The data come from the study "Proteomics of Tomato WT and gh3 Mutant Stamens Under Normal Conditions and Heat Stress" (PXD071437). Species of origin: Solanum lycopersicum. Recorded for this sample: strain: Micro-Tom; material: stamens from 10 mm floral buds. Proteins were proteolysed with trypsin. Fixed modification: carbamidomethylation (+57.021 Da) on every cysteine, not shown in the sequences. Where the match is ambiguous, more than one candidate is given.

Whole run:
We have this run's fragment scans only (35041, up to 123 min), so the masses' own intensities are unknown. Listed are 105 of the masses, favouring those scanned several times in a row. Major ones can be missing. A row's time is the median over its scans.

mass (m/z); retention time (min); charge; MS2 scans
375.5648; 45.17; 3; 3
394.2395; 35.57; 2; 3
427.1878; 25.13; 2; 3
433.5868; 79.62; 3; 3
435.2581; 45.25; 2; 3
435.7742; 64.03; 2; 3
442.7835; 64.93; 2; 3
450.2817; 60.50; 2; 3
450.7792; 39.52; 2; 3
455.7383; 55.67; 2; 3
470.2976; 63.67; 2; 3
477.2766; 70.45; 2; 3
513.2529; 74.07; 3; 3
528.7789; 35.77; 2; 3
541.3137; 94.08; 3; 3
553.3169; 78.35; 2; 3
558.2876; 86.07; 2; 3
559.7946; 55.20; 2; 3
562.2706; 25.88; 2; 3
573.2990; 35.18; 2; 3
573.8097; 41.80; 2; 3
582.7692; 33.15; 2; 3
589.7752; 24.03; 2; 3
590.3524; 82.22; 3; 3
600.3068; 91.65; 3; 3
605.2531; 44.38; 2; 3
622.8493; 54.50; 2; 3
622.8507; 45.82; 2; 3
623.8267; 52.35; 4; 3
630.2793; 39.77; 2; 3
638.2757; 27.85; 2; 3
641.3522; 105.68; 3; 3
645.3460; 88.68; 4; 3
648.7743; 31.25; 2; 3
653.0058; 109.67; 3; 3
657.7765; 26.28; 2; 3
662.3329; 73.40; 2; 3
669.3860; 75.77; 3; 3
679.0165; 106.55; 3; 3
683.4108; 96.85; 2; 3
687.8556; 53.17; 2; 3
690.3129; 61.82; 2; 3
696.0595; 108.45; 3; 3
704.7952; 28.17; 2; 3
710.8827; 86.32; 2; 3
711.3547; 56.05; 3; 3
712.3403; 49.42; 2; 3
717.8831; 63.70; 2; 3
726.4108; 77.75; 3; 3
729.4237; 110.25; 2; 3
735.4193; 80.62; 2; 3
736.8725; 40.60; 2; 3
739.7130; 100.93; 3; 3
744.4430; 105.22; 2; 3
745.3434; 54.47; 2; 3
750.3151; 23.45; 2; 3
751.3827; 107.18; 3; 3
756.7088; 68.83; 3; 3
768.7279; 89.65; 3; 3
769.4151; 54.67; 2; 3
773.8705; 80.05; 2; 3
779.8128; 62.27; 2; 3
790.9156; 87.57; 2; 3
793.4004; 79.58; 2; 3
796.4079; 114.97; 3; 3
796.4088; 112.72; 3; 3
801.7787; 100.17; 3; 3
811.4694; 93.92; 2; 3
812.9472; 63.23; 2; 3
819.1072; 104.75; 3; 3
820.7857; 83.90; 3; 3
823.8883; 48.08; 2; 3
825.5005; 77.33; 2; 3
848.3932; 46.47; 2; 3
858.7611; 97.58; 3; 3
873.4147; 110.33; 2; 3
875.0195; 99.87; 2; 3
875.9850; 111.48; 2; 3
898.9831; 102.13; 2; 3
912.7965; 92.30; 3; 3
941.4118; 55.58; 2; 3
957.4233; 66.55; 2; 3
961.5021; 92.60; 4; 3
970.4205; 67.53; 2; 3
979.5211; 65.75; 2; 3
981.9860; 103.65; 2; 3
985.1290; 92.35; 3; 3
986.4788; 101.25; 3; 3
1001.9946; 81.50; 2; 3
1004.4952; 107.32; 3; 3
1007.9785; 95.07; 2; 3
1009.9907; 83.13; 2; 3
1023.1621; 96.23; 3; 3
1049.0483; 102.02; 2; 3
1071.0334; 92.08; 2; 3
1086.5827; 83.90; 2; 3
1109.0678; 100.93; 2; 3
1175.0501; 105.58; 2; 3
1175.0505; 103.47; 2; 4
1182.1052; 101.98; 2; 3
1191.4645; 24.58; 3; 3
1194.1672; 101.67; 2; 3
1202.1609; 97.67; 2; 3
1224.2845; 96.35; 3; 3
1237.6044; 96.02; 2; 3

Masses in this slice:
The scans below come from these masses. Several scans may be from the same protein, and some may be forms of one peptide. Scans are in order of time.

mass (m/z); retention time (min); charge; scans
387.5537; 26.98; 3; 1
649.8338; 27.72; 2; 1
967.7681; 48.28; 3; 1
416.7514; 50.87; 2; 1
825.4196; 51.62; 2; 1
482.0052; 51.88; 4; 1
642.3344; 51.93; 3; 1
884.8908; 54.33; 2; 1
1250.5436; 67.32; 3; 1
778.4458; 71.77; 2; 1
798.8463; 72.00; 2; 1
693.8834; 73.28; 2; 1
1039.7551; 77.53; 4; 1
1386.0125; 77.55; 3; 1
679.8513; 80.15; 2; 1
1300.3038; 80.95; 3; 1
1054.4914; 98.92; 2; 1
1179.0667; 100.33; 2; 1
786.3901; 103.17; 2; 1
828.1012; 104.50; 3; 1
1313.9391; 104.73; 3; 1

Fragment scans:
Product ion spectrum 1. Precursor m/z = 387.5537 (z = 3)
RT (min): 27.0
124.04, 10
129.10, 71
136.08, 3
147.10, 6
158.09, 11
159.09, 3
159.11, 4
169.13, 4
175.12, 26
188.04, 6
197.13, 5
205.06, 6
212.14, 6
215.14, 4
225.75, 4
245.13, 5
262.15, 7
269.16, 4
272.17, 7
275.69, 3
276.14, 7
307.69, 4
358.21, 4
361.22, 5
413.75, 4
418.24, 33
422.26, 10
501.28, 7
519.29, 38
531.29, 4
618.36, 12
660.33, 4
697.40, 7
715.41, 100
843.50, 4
ID: LGM[Oxidation]KPVTGVSR (confident)
Protein: NAC-A/B domain-containing protein (A0A3Q7FMF3)
Peak assignments:
158.09 → y1-NH3
169.13 → int PV-CO
175.12 → y1
197.13 → int PV
205.06 → int GM[Oxidation]
245.13 → y2-NH3
262.15 → y2
276.14 → int M[Oxidation]K
358.21 → y7 2+
361.22 → y3
413.75 → y8-NH3 2+
418.24 → y4
422.26 → y8 2+
501.28 → y5-H2O
519.29 → y5
618.36 → y6
697.40 → y7-H2O
715.41 → y7
843.50 → y8

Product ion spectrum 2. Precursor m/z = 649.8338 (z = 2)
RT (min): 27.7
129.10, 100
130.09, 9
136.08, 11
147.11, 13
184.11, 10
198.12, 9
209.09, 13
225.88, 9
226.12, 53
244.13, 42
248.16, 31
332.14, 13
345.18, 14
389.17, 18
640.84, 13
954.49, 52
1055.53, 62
ID: DKTGSSQYAITK (probable)
Protein: Histone H1 (H1, O65820)
Peak assignments:
129.10 → y1-H2O
130.09 → y1-NH3
136.08 → imm. Y
147.11 → y1
226.12 → b2-H2O
244.13 → b2
248.16 → y2
345.18 → b3
954.49 → y9
1055.53 → y10

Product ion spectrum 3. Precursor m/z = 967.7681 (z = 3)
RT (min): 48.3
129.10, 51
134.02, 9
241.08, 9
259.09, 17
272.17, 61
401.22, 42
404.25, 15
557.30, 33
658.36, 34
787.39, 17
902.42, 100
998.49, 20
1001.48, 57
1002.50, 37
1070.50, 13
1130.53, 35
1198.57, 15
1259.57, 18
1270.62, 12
ID: AKPDVSGSNAAAEADEEEEVDETGVEPR (probable)
Protein: NAC-A/B domain-containing protein (A0A3Q7FMF3)
Peak assignments:
241.08 → int EE-H2O
259.09 → int EE
272.17 → y2
401.22 → y3
557.30 → y5
658.36 → y6
787.39 → y7
902.42 → y8
998.49 → b11
1001.48 → y9
1130.53 → y10
1198.57 → b13
1259.57 → y11

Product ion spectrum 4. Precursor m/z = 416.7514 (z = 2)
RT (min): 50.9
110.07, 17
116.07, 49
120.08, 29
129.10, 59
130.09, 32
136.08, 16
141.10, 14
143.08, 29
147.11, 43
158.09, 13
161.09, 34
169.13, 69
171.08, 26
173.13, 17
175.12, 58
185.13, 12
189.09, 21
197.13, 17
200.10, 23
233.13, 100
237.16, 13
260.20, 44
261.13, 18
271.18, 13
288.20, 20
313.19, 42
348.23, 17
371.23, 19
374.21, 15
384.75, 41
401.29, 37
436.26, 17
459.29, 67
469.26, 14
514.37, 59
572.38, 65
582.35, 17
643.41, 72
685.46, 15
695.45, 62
ID: M[Oxidation]LLAQLK (confident)
Protein: Histone H1 (H1, O65820)
Peak assignments:
129.10 → y1-H2O
130.09 → y1-NH3
147.11 → y1
197.13 → b2-CH4SO
233.13 → a2
260.20 → y2
261.13 → b2
313.19 → int LAQ
371.23 → y3-NH3
374.21 → b3
384.75 → p-CH4SO 2+
459.29 → y4
572.38 → y5
685.46 → y6

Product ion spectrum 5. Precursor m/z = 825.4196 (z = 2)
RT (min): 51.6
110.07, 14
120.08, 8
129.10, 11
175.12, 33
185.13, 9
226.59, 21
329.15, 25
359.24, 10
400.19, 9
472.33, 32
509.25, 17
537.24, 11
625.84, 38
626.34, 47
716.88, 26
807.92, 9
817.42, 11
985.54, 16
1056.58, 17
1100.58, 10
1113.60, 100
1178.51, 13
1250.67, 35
ID: AEQAHGANNGLDIALR (confident)
Protein: Cytosolic ascorbate peroxidase 2 (APX2, Q3I5C3)
Peak assignments:
110.07 → imm. H
175.12 → y1
185.13 → int IA
329.15 → b3
359.24 → y3
400.19 → b4
472.33 → y4
509.25 → a5
537.24 → b5
625.84 → y12 2+
626.34 → y12 2+ isotope
985.54 → y9
1056.58 → y10
1113.60 → y11
1178.51 → b12
1250.67 → y12

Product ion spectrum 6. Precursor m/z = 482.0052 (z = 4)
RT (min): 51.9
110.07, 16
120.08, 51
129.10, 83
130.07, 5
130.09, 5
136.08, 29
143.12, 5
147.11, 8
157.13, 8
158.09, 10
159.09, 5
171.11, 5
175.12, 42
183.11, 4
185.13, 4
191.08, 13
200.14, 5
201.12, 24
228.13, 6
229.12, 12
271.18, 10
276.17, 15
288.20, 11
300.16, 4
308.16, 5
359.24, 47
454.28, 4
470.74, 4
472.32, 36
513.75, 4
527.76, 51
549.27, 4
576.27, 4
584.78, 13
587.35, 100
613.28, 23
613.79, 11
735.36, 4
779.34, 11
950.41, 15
Relative to scan 5, this peptide measures about 275.17 Da heavier. Shared peaks include scan 5's y1, y3 and y4.
ID: FKAEQAHGANNGLDIALR (confident)
Protein: Cytosolic ascorbate peroxidase 2 (APX2, Q3I5C3)
Peak assignments:
110.07 → imm. H
120.08 → imm. F
143.12 → int GL-CO
157.13 → int IA-CO
158.09 → y1-NH3
171.11 → int GL
175.12 → y1
185.13 → int IA
200.14 → int KA
201.12 → int LD-CO
229.12 → int LD
271.18 → y2-NH3
276.17 → b2
288.20 → y2
300.16 → int DIA
359.24 → y3
470.74 → b9 2+
472.32 → y4
527.76 → b10 2+
576.27 → b11-NH3 2+
584.78 → b11 2+
587.35 → y5

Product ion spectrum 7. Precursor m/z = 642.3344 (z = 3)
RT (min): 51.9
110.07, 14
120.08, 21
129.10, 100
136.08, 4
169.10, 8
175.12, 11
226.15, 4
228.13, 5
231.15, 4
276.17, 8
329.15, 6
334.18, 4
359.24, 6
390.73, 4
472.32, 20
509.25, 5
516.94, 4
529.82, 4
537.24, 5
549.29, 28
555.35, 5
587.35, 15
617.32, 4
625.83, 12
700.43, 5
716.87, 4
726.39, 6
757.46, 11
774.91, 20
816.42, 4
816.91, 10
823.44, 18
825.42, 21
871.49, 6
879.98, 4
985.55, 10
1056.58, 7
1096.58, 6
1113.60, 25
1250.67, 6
Same neutral mass as scan 6, in a different charge state and at about the same time. Shared peaks include that scan's b2, y1, y3, y4 and y5.
ID: FKAEQAHGANNGLDIALR (probable)
Protein: Cytosolic ascorbate peroxidase 2 (APX2, Q3I5C3)
Peak assignments:
110.07 → imm. H
120.08 → imm. F
175.12 → y1
276.17 → b2
329.15 → int AEQ
359.24 → y3
472.32 → y4
587.35 → y5
617.32 → y12-NH3 2+
625.83 → y12 2+
700.43 → y6
716.87 → y14-NH3 2+
757.46 → y7
816.42 → y16-H2O 2+
816.91 → y16-NH3 2+
825.42 → y16 2+
871.49 → y8
985.55 → y9
1056.58 → y10
1096.58 → y11-NH3
1113.60 → y11
1250.67 → y12

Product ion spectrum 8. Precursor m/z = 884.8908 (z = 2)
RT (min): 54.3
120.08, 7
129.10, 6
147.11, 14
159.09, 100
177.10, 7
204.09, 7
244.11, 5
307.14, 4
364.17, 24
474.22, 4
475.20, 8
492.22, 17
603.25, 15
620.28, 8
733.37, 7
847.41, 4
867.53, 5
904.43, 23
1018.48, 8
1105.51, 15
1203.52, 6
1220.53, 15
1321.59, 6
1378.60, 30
ID: no confident match

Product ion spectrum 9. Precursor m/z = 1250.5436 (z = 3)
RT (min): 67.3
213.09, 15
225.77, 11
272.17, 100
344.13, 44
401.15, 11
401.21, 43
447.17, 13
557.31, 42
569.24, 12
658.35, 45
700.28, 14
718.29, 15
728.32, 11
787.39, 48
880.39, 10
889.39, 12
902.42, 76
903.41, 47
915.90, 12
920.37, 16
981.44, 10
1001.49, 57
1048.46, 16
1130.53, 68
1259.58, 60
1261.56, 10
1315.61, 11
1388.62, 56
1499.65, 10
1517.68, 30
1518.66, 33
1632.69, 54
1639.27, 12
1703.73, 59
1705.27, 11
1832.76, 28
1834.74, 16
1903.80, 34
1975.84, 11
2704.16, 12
Compared with scan 3, this peptide measures about 848.33 Da heavier. Recurring here: that scan's y3, y5, y6, y7, y8, y9, y10 and y11.
ID: MPDMGSVMAKPDVSGSNAAAEADEEEEVDETGVEPR (confident)
Protein: NAC-A/B domain-containing protein (A0A3Q7FMF3)
Peak assignments:
213.09 → int PD
272.17 → y2
344.13 → b3
401.15 → int PDMG
401.21 → y3
557.31 → y5
658.35 → y6
700.28 → b7-H2O
718.29 → b7
787.39 → y7
902.42 → y8
920.37 → b9
1001.49 → y9
1048.46 → b10
1130.53 → y10
1259.58 → y11
1388.62 → y12
1499.65 → y13-H2O
1517.68 → y13
1632.69 → y14
1703.73 → y15
1832.76 → y16
1903.80 → y17

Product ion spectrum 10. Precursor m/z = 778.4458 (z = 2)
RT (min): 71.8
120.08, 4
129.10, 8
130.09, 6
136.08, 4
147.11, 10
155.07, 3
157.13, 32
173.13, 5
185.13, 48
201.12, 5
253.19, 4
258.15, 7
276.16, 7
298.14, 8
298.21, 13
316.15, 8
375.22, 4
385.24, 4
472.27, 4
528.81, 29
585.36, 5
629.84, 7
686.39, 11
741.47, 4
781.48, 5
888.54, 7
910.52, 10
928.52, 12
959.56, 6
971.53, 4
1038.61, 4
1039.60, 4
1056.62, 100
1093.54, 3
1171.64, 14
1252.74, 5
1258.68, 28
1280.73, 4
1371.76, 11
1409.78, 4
ID: ALLSDPAFRPLVEK (confident)
Protein: Cytosolic ascorbate peroxidase 2 (APX2, Q3I5C3)
Peak assignments:
120.08 → imm. F
129.10 → y1-H2O
130.09 → y1-NH3
147.11 → y1
157.13 → a2
173.13 → int LS-CO
185.13 → b2
201.12 → int LS
258.15 → y2-H2O
276.16 → y2
298.14 → int LSD-H2O
298.21 → b3
316.15 → int LSD
375.22 → y3
385.24 → b4
472.27 → int PAFR
528.81 → y9 2+
585.36 → y5
629.84 → y11 2+
686.39 → y12 2+
741.47 → y6
888.54 → y7
959.56 → y8
971.53 → b9
1038.61 → y9-H2O
1039.60 → y9-NH3
1056.62 → y9
1171.64 → y10
1252.74 → a12
1258.68 → y11
1280.73 → b12
1371.76 → y12
1409.78 → b13

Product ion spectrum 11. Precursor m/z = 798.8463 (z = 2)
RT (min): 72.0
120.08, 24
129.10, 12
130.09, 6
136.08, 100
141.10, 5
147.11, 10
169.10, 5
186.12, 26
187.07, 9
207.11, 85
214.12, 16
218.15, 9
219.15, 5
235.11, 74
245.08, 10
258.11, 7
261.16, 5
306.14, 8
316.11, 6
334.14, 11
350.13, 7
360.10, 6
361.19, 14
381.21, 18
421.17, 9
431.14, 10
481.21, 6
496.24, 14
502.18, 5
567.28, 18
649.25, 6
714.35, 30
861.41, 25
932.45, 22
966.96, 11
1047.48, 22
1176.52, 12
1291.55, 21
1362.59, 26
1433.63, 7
ID: YAADEDAFFADYAK (confident)
Protein: Cytosolic ascorbate peroxidase 2 (APX2, Q3I5C3)
Peak assignments:
120.08 → imm. F
129.10 → y1-H2O
130.09 → y1-NH3
136.08 → imm. Y
147.11 → y1
187.07 → int AD
207.11 → a2
218.15 → y2
235.11 → b2
245.08 → int DE
258.11 → int AAD
306.14 → b3
316.11 → int ADE
334.14 → int DAF
350.13 → int ADY
360.10 → int DED
381.21 → y3
421.17 → b4
431.14 → int ADED
481.21 → int DAFF
496.24 → y4
567.28 → y5
714.35 → y6
861.41 → y7
932.45 → y8
1047.48 → y9
1176.52 → y10
1291.55 → y11
1362.59 → y12
1433.63 → y13

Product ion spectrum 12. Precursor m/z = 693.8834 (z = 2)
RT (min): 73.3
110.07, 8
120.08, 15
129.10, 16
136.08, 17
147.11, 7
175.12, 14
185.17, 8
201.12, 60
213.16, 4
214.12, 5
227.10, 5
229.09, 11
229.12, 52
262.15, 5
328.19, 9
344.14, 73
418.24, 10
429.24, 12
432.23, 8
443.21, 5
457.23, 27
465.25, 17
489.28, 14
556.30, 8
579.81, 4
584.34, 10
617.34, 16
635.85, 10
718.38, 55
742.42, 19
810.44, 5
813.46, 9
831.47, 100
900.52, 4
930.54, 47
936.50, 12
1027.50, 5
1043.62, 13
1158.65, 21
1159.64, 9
ID: DIDLVLTQAGVSR (confident)
Protein: NAC-A/B domain-containing protein (A0A3Q7FMF3)
Peak assignments:
175.12 → y1
185.17 → int LV-CO
201.12 → a2
213.16 → int LV
229.12 → b2
262.15 → y2
328.19 → int DLV
344.14 → b3
418.24 → y4
429.24 → a4
457.23 → b4
489.28 → y5
556.30 → b5
617.34 → y6
718.38 → y7
813.46 → y8-H2O
831.47 → y8
930.54 → y9
1043.62 → y10
1158.65 → y11

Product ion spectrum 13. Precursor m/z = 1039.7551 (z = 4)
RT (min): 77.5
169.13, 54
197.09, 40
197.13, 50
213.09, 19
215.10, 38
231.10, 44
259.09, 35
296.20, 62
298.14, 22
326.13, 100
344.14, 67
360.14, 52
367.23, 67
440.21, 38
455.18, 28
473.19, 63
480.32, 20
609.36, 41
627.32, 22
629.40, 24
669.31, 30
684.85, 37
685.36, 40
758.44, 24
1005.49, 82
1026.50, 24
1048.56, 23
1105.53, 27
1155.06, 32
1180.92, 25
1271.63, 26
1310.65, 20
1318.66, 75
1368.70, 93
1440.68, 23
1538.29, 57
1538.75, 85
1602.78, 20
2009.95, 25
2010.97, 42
ID: [Acetyl]-ATEEPVVAIEPVNEPMVVAEPATEENPPAETDEPKKEK (probable)
Protein: Histone H1 (H1, O65820)
Peak assignments:
169.13 → int PV-CO
197.09 → b2-H2O
197.13 → int PV
213.09 → int TE-H2O
215.10 → b2
231.10 → int TE
259.09 → int EE
296.20 → int PVV
298.14 → int AEP
326.13 → b3-H2O
344.14 → b3
360.14 → int TEE
367.23 → int PVVA
440.21 → int EPVN
455.18 → b4-H2O
473.19 → b4
480.32 → int PVVAI
609.36 → int PVVAIE
627.32 → y11-H2O 2+
629.40 → y5
669.31 → b6
684.85 → y12 2+
685.36 → y12 2+ isotope
758.44 → y6
1005.49 → y18 2+
1105.53 → y20 2+
1155.06 → y21 2+
1271.63 → y11
1318.66 → y24 2+
1368.70 → y12
1602.78 → y29 2+
2009.95 → y18
2010.97 → y18 isotope

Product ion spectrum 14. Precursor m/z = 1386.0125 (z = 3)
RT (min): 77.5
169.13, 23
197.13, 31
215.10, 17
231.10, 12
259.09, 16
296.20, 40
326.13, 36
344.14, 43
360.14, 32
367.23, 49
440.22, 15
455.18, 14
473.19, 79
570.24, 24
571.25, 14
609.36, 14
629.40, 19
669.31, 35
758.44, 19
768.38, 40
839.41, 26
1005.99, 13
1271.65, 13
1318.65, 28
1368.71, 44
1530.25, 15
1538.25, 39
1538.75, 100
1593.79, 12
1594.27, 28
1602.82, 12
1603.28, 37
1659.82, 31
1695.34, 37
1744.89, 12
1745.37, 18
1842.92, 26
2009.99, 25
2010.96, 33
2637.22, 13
Same neutral mass as scan 13, at another charge and at about the same time. Recurring here: that scan's b4, b6, y5, y6, y11, y12, y18 and y24 2+.
ID: [Acetyl]-ATEEPVVAIEPVNEPMVVAEPATEENPPAETDEPKKEK (probable)
Protein: Histone H1 (H1, O65820)
Peak assignments:
169.13 → int PV-CO
197.13 → int PV
215.10 → b2
231.10 → int TE
259.09 → int EE
296.20 → int PVV
326.13 → b3-H2O
344.14 → b3
360.14 → int TEE
367.23 → int PVVA
440.22 → int EPVN
455.18 → b4-H2O
473.19 → b4
570.24 → b5
609.36 → int PVVAIE
629.40 → y5
669.31 → b6
758.44 → y6
768.38 → b7
839.41 → b8
1271.65 → y11
1318.65 → y24 2+
1368.71 → y12
1538.25 → y28 2+
1538.75 → y28 2+ isotope
1593.79 → y14-H2O
1594.27 → y29-NH3 2+
2009.99 → y18

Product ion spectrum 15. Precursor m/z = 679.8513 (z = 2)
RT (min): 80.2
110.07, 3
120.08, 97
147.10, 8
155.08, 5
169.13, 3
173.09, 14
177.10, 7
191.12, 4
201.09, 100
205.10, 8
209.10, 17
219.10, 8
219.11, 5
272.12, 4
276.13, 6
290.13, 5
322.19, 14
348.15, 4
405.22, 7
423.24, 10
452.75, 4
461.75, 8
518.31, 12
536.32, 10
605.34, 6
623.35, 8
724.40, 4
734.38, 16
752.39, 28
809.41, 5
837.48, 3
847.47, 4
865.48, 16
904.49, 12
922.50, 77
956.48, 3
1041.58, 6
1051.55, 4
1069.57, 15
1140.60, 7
ID: AHLTLSELGFAEA (confident)
Protein: Cytosolic ascorbate peroxidase 2 (APX2, Q3I5C3)
Peak assignments:
110.07 → imm. H
120.08 → imm. F
177.10 → int GF-CO
191.12 → int FA-CO
201.09 → y2-H2O
205.10 → int GF
209.10 → b2
219.10 → y2
219.11 → int FA
272.12 → y3-H2O
276.13 → int GFA
290.13 → y3
322.19 → b3
348.15 → int FAE
405.22 → b4-H2O
423.24 → b4
452.75 → b9-H2O 2+
461.75 → b9 2+
518.31 → b5-H2O
536.32 → b5
605.34 → b6-H2O
623.35 → b6
724.40 → a7
734.38 → b7-H2O
752.39 → b7
837.48 → a8
847.47 → b8-H2O
865.48 → b8
904.49 → b9-H2O
922.50 → b9
1041.58 → a10
1069.57 → b10
1140.60 → b11

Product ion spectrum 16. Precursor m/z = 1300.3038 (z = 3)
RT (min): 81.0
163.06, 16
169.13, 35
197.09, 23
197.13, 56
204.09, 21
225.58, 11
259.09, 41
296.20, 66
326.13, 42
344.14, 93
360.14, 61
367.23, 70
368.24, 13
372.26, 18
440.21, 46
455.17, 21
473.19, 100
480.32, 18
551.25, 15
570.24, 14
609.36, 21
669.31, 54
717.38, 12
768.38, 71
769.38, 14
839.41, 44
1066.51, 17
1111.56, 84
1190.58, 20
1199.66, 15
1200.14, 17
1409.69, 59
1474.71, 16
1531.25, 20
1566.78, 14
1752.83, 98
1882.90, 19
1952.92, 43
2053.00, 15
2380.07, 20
Relative to scan 13, this peptide measures about 257.10 Da lighter. Shared peaks include that scan's b3, b4 and b6. Moved by the same mass: scan 13's y18 to 1752.83 (y16 here).
ID: [Acetyl]-ATEEPVVAIEPVNEPMVVAEPATEENPPAETDEPKK (probable)
Protein: Histone H1 (H1, O65820)
Peak assignments:
169.13 → int PV-CO
197.09 → b2-H2O
197.13 → int PV
259.09 → int EE
296.20 → int PVV
326.13 → b3-H2O
344.14 → b3
360.14 → int TEE
367.23 → int PVVA
372.26 → y3
440.21 → int EPVN
455.17 → b4-H2O
473.19 → b4
480.32 → int PVVAI
570.24 → b5
609.36 → int PVVAIE
669.31 → b6
717.38 → y6
768.38 → b7
839.41 → b8
1111.56 → y10
1409.69 → y26 2+
1752.83 → y16
1952.92 → y18

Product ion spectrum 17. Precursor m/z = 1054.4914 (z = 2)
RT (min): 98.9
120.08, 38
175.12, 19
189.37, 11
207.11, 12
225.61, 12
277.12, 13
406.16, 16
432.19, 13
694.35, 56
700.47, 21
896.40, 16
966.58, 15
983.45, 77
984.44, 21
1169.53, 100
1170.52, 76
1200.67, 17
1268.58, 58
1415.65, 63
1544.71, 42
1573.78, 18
ID: [Acetyl]-SFEEDEESFEHTLLVVR (probable) / SFGSALEFVWSSDGEYAVR selected as M+1 (unlikely)
Protein: NECAP PHear domain-containing protein (LOC101253934, A0A3Q7I4U9)
Peak assignments, taking the likeliest candidate:
120.08 → imm. F
175.12 → y1
277.12 → b2
406.16 → b3
700.47 → y6
966.58 → y8
1200.67 → y10
1573.78 → y13

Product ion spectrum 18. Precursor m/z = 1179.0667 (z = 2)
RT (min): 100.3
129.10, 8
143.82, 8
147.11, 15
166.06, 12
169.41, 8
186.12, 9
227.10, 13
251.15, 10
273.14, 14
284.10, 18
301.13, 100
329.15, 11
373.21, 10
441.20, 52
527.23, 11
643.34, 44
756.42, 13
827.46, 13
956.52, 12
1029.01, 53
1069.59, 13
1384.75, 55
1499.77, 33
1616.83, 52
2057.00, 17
ID: no peptide assigned

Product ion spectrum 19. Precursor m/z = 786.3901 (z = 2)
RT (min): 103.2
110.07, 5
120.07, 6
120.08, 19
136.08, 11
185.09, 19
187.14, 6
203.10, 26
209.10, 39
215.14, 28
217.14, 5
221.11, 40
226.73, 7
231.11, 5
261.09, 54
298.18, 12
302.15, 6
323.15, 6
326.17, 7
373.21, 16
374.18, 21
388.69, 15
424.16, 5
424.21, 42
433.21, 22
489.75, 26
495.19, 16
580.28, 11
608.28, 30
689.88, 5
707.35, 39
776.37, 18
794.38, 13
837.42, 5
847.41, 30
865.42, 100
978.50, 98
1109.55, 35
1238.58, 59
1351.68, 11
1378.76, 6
ID: AHNGDIVSAIMELTT (confident)
Protein: NAC-A/B domain-containing protein (A0A3Q7FMF3)
Peak assignments:
110.07 → imm. H
120.07 → y1
187.14 → int LT-CO
203.10 → y2-H2O
209.10 → b2
215.14 → int LT
221.11 → y2
261.09 → int ME
323.15 → b3
374.18 → int IME
388.69 → b8-H2O 2+
424.16 → int HNGD
424.21 → b9-H2O 2+
433.21 → b9 2+
489.75 → b10 2+
495.19 → b5
580.28 → a6
608.28 → b6
707.35 → b7
776.37 → b8-H2O
794.38 → b8
837.42 → a9
847.41 → b9-H2O
865.42 → b9
978.50 → b10
1109.55 → b11
1238.58 → b12
1351.68 → b13

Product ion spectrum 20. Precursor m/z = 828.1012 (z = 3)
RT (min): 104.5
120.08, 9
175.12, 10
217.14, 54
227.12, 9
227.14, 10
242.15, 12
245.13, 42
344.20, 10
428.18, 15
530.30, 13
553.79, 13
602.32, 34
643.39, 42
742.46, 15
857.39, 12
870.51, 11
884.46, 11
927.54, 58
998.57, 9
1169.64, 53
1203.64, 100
ID: MIVPSDQIGCVIGNAGQVIQNLR (confident)
Protein: K Homology domain-containing protein (LOC101245943, A0A3Q7GEI6)
Peak assignments:
175.12 → y1
217.14 → a2
227.12 → b2-H2O
242.15 → int QI
245.13 → b2
344.20 → b3
428.18 → int PSDQ
530.30 → y4
643.39 → y5
742.46 → y6
870.51 → y7
884.46 → b8
927.54 → y8
998.57 → y9
1169.64 → y11

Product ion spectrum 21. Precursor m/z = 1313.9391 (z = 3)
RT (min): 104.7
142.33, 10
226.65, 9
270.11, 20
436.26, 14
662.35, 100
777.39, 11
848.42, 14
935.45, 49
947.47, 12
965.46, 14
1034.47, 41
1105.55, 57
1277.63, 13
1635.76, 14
ID: YLGPFSAQTPSYLNGEFPGDYGWDTAGLSADPEAFAK (probable)
Protein: Chlorophyll a-b binding protein 13, chloroplastic (CAB13, P27489)
Peak assignments:
270.11 → int PGD
436.26 → y4
662.35 → y6
777.39 → y7
848.42 → y8
935.45 → y9
947.47 → b9-H2O
965.46 → b9
1034.47 → y20 2+
1105.55 → y11
1277.63 → y13
1635.76 → y16

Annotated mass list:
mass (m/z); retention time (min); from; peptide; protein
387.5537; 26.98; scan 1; LGM[Oxidation]KPVTGVSR; NAC-A/B domain-containing protein (A0A3Q7FMF3)
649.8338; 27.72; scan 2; DKTGSSQYAITK; Histone H1 (O65820)
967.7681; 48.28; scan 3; AKPDVSGSNAAAEADEEEEVDETGVEPR; NAC-A/B domain-containing protein (A0A3Q7FMF3)
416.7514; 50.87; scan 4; M[Oxidation]LLAQLK; Histone H1 (O65820)
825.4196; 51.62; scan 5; AEQAHGANNGLDIALR; APX2
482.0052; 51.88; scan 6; FKAEQAHGANNGLDIALR; APX2
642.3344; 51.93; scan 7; FKAEQAHGANNGLDIALR; APX2
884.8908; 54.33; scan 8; unassigned; -
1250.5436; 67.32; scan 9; MPDMGSVMAKPDVSGSNAAAEADEEEEVDETGVEPR; NAC-A/B domain-containing protein (A0A3Q7FMF3)
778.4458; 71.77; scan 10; ALLSDPAFRPLVEK; APX2
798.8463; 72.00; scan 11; YAADEDAFFADYAK; APX2
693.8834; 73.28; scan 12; DIDLVLTQAGVSR; NAC-A/B domain-containing protein (A0A3Q7FMF3)
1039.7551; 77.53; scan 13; [Acetyl]-ATEEPVVAIEPVNEPMVVAEPATEENPPAETDEPKKEK; Histone H1 (O65820)
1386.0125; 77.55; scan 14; [Acetyl]-ATEEPVVAIEPVNEPMVVAEPATEENPPAETDEPKKEK; Histone H1 (O65820)
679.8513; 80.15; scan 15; AHLTLSELGFAEA; APX2
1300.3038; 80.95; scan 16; [Acetyl]-ATEEPVVAIEPVNEPMVVAEPATEENPPAETDEPKK; Histone H1 (O65820)
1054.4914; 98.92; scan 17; [Acetyl]-SFEEDEESFEHTLLVVR; NECAP PHear domain-containing protein (A0A3Q7I4U9)
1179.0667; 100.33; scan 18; unassigned; -
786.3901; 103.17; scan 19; AHNGDIVSAIMELTT; NAC-A/B domain-containing protein (A0A3Q7FMF3)
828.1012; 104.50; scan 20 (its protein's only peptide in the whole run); MIVPSDQIGCVIGNAGQVIQNLR; K Homology domain-containing protein (A0A3Q7GEI6) (rests on one peptide)
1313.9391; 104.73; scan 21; YLGPFSAQTPSYLNGEFPGDYGWDTAGLSADPEAFAK; CAB13

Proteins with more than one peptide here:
- Scans 1, 3, 9, 12 and 19: 5 peptides of NAC-A/B domain-containing protein (A0A3Q7FMF3). These scans cover residues 181-191, 243-291 and 300-314 of its 314 residues.
- Scans 2, 4, 13, 14 and 16: 4 peptides of Histone H1 (H1, O65820). These scans cover residues 2-39, 73-84 and 100-106 of its 271 residues.
- Scans 5, 6, 7, 10, 11 and 15: 5 peptides of Cytosolic ascorbate peroxidase 2 (APX2, Q3I5C3). These scans cover residues 62-79 and 210-250 of its 250 residues.